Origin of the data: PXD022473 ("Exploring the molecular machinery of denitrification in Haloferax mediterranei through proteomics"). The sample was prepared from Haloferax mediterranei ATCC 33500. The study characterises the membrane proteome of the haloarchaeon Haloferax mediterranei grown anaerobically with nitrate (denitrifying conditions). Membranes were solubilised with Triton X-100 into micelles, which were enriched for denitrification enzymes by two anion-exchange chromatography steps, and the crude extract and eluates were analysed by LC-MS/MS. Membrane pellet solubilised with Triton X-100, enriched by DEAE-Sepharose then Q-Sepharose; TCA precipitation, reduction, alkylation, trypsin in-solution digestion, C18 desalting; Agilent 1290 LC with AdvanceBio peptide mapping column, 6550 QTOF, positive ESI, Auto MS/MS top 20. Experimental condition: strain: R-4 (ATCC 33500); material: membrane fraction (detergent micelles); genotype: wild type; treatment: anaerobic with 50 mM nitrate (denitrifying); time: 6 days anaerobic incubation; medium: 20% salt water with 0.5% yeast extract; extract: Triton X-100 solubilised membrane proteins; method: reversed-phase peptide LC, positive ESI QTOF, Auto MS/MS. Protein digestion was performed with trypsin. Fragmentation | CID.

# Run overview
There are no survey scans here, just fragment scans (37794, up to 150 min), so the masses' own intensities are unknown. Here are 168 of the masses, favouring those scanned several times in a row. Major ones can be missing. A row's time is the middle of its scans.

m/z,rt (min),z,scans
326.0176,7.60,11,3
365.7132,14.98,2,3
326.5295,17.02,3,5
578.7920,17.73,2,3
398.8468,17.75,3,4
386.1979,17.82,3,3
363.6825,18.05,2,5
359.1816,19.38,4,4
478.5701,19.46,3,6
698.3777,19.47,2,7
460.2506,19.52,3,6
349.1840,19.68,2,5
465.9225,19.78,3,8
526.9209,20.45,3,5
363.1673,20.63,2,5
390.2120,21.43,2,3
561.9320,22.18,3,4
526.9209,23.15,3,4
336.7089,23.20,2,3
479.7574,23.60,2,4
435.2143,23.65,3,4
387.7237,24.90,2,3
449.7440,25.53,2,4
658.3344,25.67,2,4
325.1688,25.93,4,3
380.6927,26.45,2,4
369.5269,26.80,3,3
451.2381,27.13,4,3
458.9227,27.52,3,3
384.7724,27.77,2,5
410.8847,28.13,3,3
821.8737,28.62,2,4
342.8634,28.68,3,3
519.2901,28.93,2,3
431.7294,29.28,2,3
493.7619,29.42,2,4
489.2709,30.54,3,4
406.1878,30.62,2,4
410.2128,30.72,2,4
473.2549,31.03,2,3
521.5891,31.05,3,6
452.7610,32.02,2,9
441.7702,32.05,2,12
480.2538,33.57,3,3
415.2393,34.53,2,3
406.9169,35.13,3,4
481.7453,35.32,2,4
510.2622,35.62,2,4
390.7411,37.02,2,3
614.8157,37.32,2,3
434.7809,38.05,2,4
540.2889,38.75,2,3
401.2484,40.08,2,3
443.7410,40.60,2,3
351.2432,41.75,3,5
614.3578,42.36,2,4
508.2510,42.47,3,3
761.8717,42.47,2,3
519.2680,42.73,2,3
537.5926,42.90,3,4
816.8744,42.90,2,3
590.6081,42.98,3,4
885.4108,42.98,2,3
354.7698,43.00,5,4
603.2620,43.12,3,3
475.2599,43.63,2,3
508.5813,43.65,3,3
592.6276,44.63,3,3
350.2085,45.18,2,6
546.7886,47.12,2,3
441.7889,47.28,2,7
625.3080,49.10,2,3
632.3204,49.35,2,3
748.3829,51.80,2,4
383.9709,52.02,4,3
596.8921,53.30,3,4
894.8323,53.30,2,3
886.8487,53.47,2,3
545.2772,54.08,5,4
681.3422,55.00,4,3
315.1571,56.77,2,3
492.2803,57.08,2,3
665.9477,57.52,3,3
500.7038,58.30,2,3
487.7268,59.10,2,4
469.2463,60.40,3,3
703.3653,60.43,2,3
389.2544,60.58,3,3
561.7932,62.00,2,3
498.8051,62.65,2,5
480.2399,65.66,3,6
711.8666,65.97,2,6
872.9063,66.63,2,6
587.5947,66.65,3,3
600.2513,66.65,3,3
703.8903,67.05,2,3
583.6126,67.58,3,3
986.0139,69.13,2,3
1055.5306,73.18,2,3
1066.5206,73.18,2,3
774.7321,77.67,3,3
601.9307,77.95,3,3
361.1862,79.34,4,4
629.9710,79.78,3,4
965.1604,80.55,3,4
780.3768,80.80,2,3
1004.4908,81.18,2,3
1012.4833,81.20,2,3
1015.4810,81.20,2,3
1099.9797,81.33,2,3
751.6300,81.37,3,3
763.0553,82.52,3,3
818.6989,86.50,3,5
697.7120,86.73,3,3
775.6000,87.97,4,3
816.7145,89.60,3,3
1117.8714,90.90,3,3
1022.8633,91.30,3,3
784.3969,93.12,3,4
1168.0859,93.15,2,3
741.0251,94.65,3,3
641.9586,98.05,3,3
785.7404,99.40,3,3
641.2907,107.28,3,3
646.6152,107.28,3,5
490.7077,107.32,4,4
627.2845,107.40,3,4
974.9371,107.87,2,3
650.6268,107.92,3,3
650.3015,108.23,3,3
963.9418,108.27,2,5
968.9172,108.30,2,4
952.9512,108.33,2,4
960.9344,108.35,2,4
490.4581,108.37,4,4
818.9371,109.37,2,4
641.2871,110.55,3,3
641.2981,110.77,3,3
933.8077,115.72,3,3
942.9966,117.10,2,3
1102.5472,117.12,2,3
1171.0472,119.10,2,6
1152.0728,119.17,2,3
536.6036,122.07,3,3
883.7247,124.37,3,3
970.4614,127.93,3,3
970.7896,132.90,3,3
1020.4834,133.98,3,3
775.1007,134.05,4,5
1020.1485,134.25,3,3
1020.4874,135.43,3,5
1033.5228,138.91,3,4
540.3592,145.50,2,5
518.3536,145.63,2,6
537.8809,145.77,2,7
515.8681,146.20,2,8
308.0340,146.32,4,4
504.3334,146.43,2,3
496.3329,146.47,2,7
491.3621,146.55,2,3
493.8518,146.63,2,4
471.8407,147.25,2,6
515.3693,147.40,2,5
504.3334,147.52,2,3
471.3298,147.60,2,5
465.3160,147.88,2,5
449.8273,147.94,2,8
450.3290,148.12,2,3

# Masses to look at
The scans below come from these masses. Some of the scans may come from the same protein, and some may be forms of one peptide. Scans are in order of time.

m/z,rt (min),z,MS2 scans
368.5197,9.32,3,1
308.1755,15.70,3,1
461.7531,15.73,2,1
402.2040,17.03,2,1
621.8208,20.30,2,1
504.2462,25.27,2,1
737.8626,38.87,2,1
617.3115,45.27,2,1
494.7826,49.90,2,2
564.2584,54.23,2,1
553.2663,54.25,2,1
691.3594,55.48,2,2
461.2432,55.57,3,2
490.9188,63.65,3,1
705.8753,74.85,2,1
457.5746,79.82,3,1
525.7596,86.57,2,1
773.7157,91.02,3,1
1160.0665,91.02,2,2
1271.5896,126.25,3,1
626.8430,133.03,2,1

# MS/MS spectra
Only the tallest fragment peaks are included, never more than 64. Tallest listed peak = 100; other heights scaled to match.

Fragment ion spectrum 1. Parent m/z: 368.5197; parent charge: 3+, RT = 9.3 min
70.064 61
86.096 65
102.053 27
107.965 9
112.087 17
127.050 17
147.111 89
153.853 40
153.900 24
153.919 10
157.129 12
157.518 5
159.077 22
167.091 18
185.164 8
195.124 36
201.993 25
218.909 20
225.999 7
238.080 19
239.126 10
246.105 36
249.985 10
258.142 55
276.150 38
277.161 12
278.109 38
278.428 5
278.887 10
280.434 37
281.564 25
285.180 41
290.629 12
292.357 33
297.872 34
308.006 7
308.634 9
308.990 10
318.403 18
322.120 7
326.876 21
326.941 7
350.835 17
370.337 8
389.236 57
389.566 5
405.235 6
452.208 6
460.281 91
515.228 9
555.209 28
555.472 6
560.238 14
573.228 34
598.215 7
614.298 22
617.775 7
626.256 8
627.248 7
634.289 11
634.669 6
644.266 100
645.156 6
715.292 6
Likeliest peptide: ERGDDAALEK 90%
Peaks accounted for:
- 644.266: b6
- 460.281: y4
- 147.111: y1
- 86.096: immonium L/I
- 389.236: y3
- 258.142: y2-H2O
- 276.150: y2
- 278.109: b5-H2O²⁺
- 195.124: y3²⁺
- 573.228: b5
- 555.209: b5-H2O
- 102.053: a1
- 112.087: immonium R-NH3
- 626.256: b6-H2O
- 627.248: b6-NH3
- 715.292: b7

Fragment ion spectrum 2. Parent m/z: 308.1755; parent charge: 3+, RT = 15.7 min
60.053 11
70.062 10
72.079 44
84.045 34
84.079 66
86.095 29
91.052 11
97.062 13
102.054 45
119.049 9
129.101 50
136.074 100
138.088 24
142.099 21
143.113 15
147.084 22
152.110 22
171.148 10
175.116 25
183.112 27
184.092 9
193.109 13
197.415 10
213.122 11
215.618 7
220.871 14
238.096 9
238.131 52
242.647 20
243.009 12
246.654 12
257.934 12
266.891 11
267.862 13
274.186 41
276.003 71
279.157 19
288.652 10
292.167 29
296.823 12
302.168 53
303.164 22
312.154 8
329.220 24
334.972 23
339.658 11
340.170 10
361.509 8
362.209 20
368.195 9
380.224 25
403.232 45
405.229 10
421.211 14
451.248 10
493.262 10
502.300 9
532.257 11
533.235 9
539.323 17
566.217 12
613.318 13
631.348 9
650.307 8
Likeliest peptide: YKEVEVR 90%
Peaks accounted for:
- 136.074: immonium Y
- 302.168: precursor-H2O³⁺
- 403.232: y3
- 102.054: immonium E
- 72.079: immonium V
- 274.186: y2
- 84.045: immonium E-H2O
- 292.167: b2
- 380.224: y6²⁺
- 242.647: y4-H2O²⁺
- 421.211: b3
- 631.348: y5
- 502.300: y4

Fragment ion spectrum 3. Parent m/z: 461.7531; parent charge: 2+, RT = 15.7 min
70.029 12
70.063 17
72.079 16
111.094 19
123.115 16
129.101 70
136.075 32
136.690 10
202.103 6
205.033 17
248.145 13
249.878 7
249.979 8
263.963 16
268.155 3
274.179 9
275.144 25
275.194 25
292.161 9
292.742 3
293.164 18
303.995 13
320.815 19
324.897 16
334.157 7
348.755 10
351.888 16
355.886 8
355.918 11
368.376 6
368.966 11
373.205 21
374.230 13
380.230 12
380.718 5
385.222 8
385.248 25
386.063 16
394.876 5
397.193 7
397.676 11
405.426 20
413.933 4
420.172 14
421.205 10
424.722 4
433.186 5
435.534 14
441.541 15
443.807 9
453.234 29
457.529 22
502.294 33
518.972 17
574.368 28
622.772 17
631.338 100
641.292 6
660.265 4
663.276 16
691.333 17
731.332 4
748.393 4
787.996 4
The same neutral mass as scan 2, at another charge and at about the same time. Shared peaks include that scan's b2, b3, y4 and y5.
Likeliest peptide: YKEVEVR 80%
Peaks accounted for:
- 631.338: y5
- 502.294: y4
- 136.075: immonium Y
- 453.234: precursor-NH3²⁺
- 72.079: immonium V
- 421.205: b3
- 292.161: b2
- 385.222: y3-H2O
- 748.393: b6

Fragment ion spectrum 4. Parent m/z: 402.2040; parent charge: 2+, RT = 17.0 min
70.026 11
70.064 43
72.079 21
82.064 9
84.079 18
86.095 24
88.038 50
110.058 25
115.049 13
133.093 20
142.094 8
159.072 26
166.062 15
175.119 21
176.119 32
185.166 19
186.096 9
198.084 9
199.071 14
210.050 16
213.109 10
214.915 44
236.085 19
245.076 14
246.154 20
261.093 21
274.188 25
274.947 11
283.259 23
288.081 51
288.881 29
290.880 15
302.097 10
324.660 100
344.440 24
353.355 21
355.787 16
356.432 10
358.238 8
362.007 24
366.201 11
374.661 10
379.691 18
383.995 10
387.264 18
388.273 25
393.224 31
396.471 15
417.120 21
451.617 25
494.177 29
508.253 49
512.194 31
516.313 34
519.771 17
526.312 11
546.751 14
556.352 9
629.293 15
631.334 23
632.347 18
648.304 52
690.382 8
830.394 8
Likeliest peptide: DGDEIVR 90%
Peaks accounted for:
- 288.081: b3
- 88.038: a1
- 516.313: y4
- 512.194: b5-H2O
- 274.188: y2
- 86.095: immonium L/I
- 631.334: y5
- 417.120: b4
- 175.119: y1
- 72.079: immonium V
- 387.264: y3
- 302.097: internal GDE

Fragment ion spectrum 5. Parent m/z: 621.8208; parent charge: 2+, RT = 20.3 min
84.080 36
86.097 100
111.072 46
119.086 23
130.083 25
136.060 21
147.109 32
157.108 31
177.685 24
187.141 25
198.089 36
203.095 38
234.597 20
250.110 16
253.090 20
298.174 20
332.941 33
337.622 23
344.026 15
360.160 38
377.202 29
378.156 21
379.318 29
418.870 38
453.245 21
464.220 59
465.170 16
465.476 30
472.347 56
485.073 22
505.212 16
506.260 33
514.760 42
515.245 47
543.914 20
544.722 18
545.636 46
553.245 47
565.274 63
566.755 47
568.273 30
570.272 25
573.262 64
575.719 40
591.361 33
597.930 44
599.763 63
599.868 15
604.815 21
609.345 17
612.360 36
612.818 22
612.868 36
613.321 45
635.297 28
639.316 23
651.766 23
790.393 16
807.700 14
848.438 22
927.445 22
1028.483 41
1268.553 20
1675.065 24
Likeliest peptide: LTTHDAGGITEK 99%
Peaks accounted for:
- 86.097: immonium L/I
- 565.274: y11²⁺
- 514.760: y10²⁺
- 1028.483: y10
- 84.080: immonium K-NH3
- 568.273: b5
- 377.202: y3
- 187.141: a2
- 639.316: b6
- 848.438: b9-H2O
- 612.818: precursor-H2O²⁺
- 927.445: y9
- 453.245: b4
- 298.174: b3-H2O
- 790.393: y8

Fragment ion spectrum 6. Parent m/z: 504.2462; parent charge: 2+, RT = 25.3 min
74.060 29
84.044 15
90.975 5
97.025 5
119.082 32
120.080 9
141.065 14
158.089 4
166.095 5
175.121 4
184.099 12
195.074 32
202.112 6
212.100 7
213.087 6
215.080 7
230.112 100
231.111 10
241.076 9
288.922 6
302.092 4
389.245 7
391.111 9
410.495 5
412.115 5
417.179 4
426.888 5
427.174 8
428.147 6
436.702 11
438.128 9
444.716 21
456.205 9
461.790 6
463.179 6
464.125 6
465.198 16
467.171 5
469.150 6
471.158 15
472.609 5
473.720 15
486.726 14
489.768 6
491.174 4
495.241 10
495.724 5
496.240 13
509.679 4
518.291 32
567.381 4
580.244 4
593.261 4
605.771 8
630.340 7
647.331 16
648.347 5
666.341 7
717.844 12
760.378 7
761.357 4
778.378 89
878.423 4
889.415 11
Likeliest peptide: TQMEETLR 99%
Peaks accounted for:
- 230.112: b2
- 778.378: y6
- 518.291: y4
- 74.060: a1
- 444.716: y7-H2O²⁺
- 647.331: y5
- 84.044: immonium E-H2O
- 889.415: y7-NH3
- 495.241: precursor-H2O²⁺
- 212.100: b2-H2O
- 760.378: y6-H2O
- 389.245: y3
- 213.087: b2-NH3
- 495.724: precursor-NH3²⁺
- 175.121: y1
- 158.089: y1-NH3
- 761.357: y6-NH3

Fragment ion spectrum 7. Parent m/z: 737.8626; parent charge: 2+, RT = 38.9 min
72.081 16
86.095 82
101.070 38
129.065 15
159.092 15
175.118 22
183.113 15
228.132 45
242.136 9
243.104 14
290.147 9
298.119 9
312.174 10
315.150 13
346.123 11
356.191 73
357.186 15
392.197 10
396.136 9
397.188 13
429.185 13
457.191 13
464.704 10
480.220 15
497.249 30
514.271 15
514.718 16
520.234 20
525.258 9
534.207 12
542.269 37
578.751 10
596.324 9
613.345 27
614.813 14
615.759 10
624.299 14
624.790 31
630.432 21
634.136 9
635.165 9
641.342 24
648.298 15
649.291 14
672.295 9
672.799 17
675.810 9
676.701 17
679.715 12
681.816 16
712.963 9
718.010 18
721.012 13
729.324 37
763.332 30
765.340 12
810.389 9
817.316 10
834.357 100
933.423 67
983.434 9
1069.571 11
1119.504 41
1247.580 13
Likeliest peptide: INQWVADQTEDR 90%
Peaks accounted for:
- 834.357: y7
- 86.095: immonium L/I
- 356.191: b3
- 933.423: y8
- 228.132: b2
- 1119.504: y9
- 101.070: immonium Q
- 729.324: precursor-NH3²⁺
- 542.269: b4
- 763.332: y6
- 613.345: a5
- 641.342: b5
- 175.118: y1
- 520.234: y4
- 672.799: y11-NH3²⁺
- 72.081: immonium V
- 648.298: y5
- 159.092: immonium W
- 429.185: internal NQW
- 1247.580: y10
- 346.123: internal TED
- 290.147: y2
- 810.389: b7-NH3
- 672.295: y11-H2O²⁺

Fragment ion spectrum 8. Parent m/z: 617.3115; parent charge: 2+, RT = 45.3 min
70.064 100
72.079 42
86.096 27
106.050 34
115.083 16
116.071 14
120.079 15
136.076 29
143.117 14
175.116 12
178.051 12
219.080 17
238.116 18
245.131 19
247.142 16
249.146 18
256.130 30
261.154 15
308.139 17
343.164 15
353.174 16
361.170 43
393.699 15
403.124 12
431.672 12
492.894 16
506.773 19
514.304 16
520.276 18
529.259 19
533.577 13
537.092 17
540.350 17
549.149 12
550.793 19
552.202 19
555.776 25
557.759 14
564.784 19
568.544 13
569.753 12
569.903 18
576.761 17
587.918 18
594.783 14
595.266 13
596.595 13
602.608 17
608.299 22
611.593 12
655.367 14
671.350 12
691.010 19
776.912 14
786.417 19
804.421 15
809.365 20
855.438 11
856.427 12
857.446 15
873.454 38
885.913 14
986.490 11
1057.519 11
Likeliest peptide: KALNIDMSPSAS 99%
Peaks accounted for:
- 70.064: immonium P
- 361.170: y4
- 873.454: b8
- 106.050: y1
- 256.130: internal PSA
- 86.096: immonium L/I
- 555.776: b11-H2O²⁺
- 608.299: precursor-H2O²⁺
- 564.784: b11²⁺
- 786.417: b7
- 520.276: b10-H2O²⁺
- 238.116: internal PSA-H2O
- 540.350: b5
- 343.164: y4-H2O
- 655.367: b6
- 856.427: b8-NH3
- 1057.519: b10
- 855.438: b8-H2O

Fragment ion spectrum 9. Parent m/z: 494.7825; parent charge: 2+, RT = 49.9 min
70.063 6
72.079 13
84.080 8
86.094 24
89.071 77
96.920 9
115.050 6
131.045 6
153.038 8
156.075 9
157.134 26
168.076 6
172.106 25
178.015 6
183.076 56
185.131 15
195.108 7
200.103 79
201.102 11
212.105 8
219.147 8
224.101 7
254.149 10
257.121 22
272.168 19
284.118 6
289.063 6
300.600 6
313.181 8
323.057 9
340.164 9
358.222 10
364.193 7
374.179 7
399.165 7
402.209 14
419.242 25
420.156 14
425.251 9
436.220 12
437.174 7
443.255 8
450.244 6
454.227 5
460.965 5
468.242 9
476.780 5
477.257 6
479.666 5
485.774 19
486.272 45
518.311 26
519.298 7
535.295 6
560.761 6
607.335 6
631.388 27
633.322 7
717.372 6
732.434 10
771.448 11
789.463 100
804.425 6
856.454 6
Likeliest peptide: AQGTLVFPR 99%
Peaks accounted for:
- 789.463: y7
- 200.103: b2
- 183.076: b2-NH3
- 486.272: precursor-NH3²⁺
- 631.388: y5
- 518.311: y4
- 419.242: y3
- 172.106: a2
- 86.094: immonium L/I
- 257.121: b3
- 485.774: precursor-H2O²⁺
- 272.168: y2
- 402.209: y3-NH3
- 72.079: immonium V
- 771.448: y7-H2O
- 732.434: y6
- 340.164: b4-H2O
- 70.063: immonium P
- 454.227: b5-NH3

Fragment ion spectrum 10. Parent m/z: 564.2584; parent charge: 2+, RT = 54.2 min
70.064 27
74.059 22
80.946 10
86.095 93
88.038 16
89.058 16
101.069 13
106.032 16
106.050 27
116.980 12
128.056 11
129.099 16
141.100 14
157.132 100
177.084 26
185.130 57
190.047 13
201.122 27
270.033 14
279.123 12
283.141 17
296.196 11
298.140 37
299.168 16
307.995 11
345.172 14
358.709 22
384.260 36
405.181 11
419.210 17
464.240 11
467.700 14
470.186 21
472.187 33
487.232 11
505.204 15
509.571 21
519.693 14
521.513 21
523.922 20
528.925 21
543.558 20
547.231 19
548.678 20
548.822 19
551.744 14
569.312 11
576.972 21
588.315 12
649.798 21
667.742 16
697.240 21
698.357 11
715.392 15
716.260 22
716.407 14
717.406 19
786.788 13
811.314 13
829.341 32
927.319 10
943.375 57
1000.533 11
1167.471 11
Likeliest peptide: ALNIDMSPSAS with a sodium ion in place of a proton (+21.982 Da) (unlocalised) 90%
Peaks accounted for:
- 157.132: a2
- 86.095: immonium L/I
- 185.130: b2
- 943.375: y9
- 829.341: y8
- 70.064: immonium P
- 106.050: y1
- 177.084: y2
- 716.260: y7
- 88.038: y1-H2O
- 299.168: b3
- 811.314: y8-H2O

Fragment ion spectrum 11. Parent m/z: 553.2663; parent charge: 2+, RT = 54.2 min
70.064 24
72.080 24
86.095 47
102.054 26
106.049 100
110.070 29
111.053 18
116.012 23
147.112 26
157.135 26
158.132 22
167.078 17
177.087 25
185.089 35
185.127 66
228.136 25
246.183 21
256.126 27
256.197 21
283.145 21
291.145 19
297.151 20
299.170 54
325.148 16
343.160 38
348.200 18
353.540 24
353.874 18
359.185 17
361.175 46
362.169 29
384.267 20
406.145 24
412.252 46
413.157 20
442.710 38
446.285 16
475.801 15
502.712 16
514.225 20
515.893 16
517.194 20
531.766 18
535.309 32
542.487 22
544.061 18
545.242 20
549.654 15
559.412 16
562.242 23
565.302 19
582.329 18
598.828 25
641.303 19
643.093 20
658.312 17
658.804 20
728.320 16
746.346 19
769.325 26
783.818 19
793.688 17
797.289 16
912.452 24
Against scan 10, the neutral mass is about 21.98 Da lighter. Recurring here: scan 10's b2, b3, y1 and y2.
Likeliest peptide: ALNIDMSPSAS 99%
Peaks accounted for:
- 106.049: y1
- 185.127: b2
- 299.170: b3
- 86.095: immonium L/I
- 412.252: b4
- 343.160: y4-H2O
- 256.126: internal PSA
- 157.135: a2
- 177.087: y2
- 70.064: immonium P
- 658.312: b6
- 728.320: b7-NH3

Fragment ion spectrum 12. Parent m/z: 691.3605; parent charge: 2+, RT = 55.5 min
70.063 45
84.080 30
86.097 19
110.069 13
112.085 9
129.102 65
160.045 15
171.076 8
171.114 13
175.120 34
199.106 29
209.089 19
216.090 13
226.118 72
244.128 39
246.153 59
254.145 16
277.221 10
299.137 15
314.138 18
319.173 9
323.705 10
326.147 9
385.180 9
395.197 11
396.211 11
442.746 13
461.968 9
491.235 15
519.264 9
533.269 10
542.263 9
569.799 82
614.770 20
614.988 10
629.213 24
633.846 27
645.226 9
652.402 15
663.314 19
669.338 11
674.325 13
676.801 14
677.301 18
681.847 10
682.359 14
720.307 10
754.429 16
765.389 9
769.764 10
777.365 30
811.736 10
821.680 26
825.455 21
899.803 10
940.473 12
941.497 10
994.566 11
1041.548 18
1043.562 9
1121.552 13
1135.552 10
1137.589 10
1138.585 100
Likeliest peptide: DKPTDAVLFYGR 99%
Peaks accounted for:
- 1138.585: y10
- 569.799: y10²⁺
- 226.118: b2-H2O
- 70.063: immonium P
- 244.128: b2
- 175.120: y1
- 84.080: immonium K-NH3
- 199.106: internal PT
- 633.846: y11²⁺
- 825.455: y7
- 86.097: immonium L/I
- 1041.548: y9
- 754.429: y6
- 682.359: precursor-H2O²⁺
- 1121.552: y10-NH3
- 171.114: internal AV
- 940.473: y8
- 395.197: y3
- 112.085: immonium R-NH3
- 542.263: y4

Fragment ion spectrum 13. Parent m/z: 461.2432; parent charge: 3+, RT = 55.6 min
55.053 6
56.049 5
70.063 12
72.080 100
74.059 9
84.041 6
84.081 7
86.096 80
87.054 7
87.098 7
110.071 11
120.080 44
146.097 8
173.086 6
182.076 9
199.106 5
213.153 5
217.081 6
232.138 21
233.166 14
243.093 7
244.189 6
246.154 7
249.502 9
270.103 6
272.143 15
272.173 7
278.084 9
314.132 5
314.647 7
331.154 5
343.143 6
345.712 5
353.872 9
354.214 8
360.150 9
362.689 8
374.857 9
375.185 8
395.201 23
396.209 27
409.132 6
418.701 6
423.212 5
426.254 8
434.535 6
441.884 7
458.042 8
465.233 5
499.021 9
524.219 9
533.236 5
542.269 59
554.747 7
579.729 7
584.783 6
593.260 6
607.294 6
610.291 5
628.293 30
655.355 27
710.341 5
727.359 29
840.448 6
Likeliest peptide: DKPTDAVLFYGR 90%
Peaks accounted for:
- 72.080: immonium V
- 86.096: immonium L/I
- 542.269: y4
- 120.080: immonium F
- 628.293: b6
- 727.359: b7
- 655.355: y5
- 395.201: y3
- 232.138: y2
- 70.063: immonium P
- 74.059: immonium T
- 87.098: immonium L/I+i
- 84.081: immonium K-NH3
- 314.647: b6²⁺
- 217.081: internal TD
- 840.448: b8
- 199.106: internal PT
- 610.291: b6-H2O
- 314.132: internal PTD
- 710.341: b7-NH3

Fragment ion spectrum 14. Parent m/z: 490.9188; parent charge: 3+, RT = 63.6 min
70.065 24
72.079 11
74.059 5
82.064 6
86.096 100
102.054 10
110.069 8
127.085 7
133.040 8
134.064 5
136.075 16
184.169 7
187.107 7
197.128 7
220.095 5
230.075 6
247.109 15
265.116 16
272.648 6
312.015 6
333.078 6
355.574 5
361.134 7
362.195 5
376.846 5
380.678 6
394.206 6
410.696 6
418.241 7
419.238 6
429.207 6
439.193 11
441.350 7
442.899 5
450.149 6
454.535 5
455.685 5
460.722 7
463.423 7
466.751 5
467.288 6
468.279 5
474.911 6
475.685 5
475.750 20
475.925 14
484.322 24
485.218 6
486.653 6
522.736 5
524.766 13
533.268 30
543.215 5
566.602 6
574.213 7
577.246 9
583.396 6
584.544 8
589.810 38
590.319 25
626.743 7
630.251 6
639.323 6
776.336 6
Likeliest peptide: EYLDDHDVPVRL 90%
Peaks accounted for:
- 86.096: immonium L/I
- 589.810: y10²⁺
- 533.268: y9²⁺
- 484.322: y4
- 70.065: immonium P
- 475.750: y8²⁺
- 136.075: immonium Y
- 265.116: a2
- 72.079: immonium V
- 102.054: a1
- 110.069: immonium H
- 418.241: y7²⁺
- 197.128: internal VP
- 583.396: y5
- 466.751: y8-H2O²⁺

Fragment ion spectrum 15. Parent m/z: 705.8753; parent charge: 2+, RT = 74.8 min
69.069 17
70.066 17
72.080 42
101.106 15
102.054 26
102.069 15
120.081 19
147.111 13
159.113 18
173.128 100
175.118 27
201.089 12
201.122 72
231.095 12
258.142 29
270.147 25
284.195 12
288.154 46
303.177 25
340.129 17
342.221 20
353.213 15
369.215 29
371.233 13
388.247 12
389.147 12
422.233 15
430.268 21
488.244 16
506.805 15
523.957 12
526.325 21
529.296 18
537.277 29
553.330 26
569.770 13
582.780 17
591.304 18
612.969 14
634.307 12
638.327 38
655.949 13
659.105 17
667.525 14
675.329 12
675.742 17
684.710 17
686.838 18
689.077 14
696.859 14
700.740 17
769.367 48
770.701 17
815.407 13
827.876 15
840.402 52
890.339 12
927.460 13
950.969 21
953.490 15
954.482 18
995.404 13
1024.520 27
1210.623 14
Likeliest peptide: SISVALAMTYAGAR 99%
Peaks accounted for:
- 173.128: a2
- 201.122: b2
- 840.402: y8
- 769.367: y7
- 288.154: b3
- 72.080: immonium V
- 638.327: y6
- 537.277: y5
- 369.215: b4-H2O
- 1024.520: y10
- 175.118: y1
- 553.330: b6-H2O
- 303.177: y3
- 270.147: b3-H2O
- 953.490: y9
- 1210.623: y12
- 696.859: precursor-H2O²⁺
- 284.195: internal VAL

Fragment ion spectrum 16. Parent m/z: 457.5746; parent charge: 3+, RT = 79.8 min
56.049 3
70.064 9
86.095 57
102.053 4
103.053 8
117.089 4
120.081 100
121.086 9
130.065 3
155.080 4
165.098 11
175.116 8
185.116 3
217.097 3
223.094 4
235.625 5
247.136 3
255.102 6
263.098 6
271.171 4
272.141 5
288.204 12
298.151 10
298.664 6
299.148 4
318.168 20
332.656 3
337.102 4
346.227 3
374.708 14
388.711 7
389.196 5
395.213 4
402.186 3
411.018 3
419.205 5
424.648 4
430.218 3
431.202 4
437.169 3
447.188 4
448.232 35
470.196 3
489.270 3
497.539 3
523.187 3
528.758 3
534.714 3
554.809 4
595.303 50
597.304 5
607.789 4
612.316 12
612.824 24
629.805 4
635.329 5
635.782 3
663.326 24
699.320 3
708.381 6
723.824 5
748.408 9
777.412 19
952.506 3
Likeliest peptide: FDRPFLFC(+57.02)IR 99%
Peaks accounted for:
- 120.081: immonium F
- 86.095: immonium L/I
- 595.303: y4
- 448.232: y3
- 663.326: b5
- 612.316: y9²⁺
- 288.204: y2
- 298.151: y4²⁺
- 70.064: immonium P
- 121.086: immonium F+i
- 175.116: y1
- 388.711: b6²⁺
- 263.098: b2
- 708.381: y5
- 419.205: b3
- 635.329: a5
- 554.809: y8²⁺
- 431.202: y3-NH3
- 952.506: y7

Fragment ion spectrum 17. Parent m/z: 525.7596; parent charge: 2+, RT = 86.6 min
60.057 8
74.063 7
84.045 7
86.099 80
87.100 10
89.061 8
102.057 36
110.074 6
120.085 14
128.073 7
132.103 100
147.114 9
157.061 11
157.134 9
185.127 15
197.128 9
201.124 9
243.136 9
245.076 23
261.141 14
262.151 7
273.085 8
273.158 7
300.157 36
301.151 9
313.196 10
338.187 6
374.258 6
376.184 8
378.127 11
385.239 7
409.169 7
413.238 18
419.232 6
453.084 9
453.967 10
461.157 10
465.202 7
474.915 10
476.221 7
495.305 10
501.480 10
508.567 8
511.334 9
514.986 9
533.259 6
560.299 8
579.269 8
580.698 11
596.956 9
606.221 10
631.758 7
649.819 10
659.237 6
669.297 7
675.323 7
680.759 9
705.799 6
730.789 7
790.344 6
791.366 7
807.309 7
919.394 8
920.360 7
Likeliest peptide: LADLFDDEL 90%
Peaks accounted for:
- 132.103: y1
- 86.099: immonium L/I
- 300.157: b3
- 413.238: b4
- 185.127: b2
- 261.141: y2
- 378.127: internal FDD
- 243.136: y2-H2O
- 157.134: a2
- 919.394: b8
- 376.184: internal DLF
- 560.299: b5
- 675.323: b6
- 385.239: a4
- 84.045: immonium E-H2O
- 790.344: b7

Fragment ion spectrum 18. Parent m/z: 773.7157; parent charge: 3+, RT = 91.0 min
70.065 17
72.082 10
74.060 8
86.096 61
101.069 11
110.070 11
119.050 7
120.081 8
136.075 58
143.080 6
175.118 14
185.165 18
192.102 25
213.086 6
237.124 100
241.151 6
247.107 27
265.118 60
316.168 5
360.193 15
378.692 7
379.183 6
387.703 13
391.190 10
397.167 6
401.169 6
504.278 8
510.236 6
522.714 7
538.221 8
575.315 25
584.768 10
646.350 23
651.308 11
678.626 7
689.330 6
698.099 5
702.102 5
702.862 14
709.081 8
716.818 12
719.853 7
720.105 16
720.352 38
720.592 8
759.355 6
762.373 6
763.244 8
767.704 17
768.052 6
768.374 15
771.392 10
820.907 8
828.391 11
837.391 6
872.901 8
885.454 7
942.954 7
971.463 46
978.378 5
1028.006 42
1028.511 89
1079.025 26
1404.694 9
Likeliest peptide: YTLGDEVHPAFSDLQAALESR 99%
Peaks accounted for:
- 237.124: a2
- 1028.511: y19²⁺+i
- 86.096: immonium L/I
- 265.118: b2
- 136.075: immonium Y
- 971.463: y18²⁺
- 1028.006: y19²⁺
- 247.107: b2-H2O
- 575.315: y5
- 646.350: y6
- 767.704: precursor-H2O³⁺
- 70.065: immonium P
- 360.193: b3-H2O
- 702.862: y13²⁺
- 175.118: y1
- 387.703: y7²⁺
- 716.818: b13²⁺
- 101.069: immonium Q
- 110.070: immonium H
- 828.391: b15-H2O²⁺
- 771.392: y14²⁺
- 391.190: y3
- 72.082: immonium V
- 1404.694: y13
- 74.060: immonium T
- 120.081: immonium F
- 504.278: y4
- 872.901: b16²⁺
- 820.907: y15²⁺
- 885.454: y16²⁺
- 942.954: y17²⁺
- 143.080: internal AA
- 768.052: precursor-NH3³⁺
- 837.391: b15²⁺
- 762.373: y14-H2O²⁺

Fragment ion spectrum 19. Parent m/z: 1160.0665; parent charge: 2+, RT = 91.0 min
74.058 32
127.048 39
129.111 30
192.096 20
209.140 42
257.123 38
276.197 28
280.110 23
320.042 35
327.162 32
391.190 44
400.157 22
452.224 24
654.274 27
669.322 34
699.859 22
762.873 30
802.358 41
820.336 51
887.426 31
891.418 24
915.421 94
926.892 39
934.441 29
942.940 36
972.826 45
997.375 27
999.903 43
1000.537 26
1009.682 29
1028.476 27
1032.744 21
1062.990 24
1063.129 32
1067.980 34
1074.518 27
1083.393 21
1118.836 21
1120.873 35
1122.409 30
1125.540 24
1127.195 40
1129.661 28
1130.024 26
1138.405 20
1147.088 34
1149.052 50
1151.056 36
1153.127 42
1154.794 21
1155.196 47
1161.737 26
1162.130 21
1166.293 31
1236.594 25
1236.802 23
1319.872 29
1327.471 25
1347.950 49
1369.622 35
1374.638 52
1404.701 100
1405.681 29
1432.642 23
The same neutral mass as scan 18, at another charge and at about the same time. Recurring here: that scan's y3, y13 and y17²⁺.
Likeliest peptide: YTLGDEVHPAFSDLQAALESR 60%
Peaks accounted for:
- 1404.701: y13
- 915.421: b8
- 391.190: y3
- 1151.056: precursor-H2O²⁺
- 942.940: y17²⁺
- 129.111: immonium R
- 762.873: y14-NH3²⁺
- 934.441: y17-NH3²⁺
- 1236.594: y11
- 1432.642: b13

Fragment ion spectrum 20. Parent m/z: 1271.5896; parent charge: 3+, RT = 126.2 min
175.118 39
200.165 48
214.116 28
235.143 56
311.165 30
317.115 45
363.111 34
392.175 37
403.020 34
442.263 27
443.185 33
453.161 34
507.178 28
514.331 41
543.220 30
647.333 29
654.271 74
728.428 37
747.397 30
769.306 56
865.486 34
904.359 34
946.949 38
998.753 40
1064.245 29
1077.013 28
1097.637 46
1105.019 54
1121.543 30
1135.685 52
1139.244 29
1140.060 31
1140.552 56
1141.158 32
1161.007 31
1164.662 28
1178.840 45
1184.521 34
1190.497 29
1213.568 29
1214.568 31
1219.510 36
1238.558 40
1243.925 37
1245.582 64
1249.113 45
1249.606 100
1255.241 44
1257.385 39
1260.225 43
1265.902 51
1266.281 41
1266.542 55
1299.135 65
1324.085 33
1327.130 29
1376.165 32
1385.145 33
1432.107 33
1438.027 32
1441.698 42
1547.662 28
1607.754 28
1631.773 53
Likeliest peptide: VYEFDDYLDGVAFATDVGEVAEEEFHHPEITIR 90%
Peaks accounted for:
- 1249.606: y22²⁺+i
- 654.271: b5
- 769.306: b6
- 235.143: a2
- 1140.552: y20²⁺+i
- 1265.902: precursor-NH3³⁺
- 1249.113: y22²⁺
- 1238.558: y32³⁺
- 175.118: y1
- 946.949: y16²⁺
- 728.428: y6
- 392.175: b3
- 865.486: y7
- 1376.165: y25-NH3²⁺
- 1140.060: y20²⁺
- 1213.568: y21²⁺
- 1327.130: y24²⁺
- 1607.754: y13

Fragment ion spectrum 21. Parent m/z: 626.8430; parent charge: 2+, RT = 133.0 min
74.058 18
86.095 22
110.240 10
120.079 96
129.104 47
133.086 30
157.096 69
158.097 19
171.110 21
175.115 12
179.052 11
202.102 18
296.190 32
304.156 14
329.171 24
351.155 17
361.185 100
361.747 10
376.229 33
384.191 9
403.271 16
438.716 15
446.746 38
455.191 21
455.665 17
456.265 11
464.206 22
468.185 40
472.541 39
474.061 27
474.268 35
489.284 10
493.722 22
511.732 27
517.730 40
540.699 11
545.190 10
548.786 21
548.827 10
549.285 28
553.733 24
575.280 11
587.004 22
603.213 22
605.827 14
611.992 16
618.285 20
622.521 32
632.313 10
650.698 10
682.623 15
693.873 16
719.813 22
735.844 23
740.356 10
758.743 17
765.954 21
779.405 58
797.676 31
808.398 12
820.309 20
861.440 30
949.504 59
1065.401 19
Likeliest peptide: no reliable match

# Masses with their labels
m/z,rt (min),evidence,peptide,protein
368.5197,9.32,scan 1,ERGDDAALEK,DUF106 domain-containing protein (I3R7I1)
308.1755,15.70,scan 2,YKEVEVR,phhB
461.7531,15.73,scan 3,YKEVEVR (uncertain),"phhB, if the peptide is right"
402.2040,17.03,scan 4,DGDEIVR,phhB
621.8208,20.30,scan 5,LTTHDAGGITEK,phhB
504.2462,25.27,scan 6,TQMEETLR,spi
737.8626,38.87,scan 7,INQWVADQTEDR,spi
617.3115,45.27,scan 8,KALNIDMSPSAS,DUF106 domain-containing protein (I3R7I1)
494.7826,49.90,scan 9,AQGTLVFPR,spi
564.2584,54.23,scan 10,ALNIDMSPSAS with a sodium ion in place of a proton (+21.982 Da) (unlocalised),DUF106 domain-containing protein (I3R7I1)
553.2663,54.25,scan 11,ALNIDMSPSAS,DUF106 domain-containing protein (I3R7I1)
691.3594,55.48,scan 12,DKPTDAVLFYGR,spi
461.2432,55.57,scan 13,DKPTDAVLFYGR,spi
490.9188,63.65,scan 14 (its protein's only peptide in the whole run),EYLDDHDVPVRL,hisF (rests on one peptide)
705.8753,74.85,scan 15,SISVALAMTYAGAR,spi
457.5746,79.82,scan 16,FDRPFLFC(+57.02)IR,spi
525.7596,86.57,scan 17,LADLFDDEL,phhB
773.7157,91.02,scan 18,YTLGDEVHPAFSDLQAALESR,spi
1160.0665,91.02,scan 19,YTLGDEVHPAFSDLQAALESR (uncertain),"spi, if the peptide is right"
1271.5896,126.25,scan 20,VYEFDDYLDGVAFATDVGEVAEEEFHHPEITIR,phhB
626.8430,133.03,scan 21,unknown,-

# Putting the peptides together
- Scans 1, 8, 10 and 11: 3 peptides of DUF106 domain-containing protein (HFX_2509, I3R7I1). These scans cover residues 191-200 and 294-305 of its 305 residues.
- Scans 2, 4, 5, 17 and 20: 5 peptides of Putative pterin-4-alpha-carbinolamine dehydratase (phhB, I3R6Z6). These scans cover residues 21-79 and 83-91 of its 91 residues. Scan 3 may belong here too.
- Scans 6, 7, 9, 12, 13, 15, 16 and 18: 7 peptides of Serine protease (spi, I3R703). These scans cover residues 98-111, 116-144, 207-218, 333-341 and 421-442 of its 453 residues. Scan 19 may belong here too.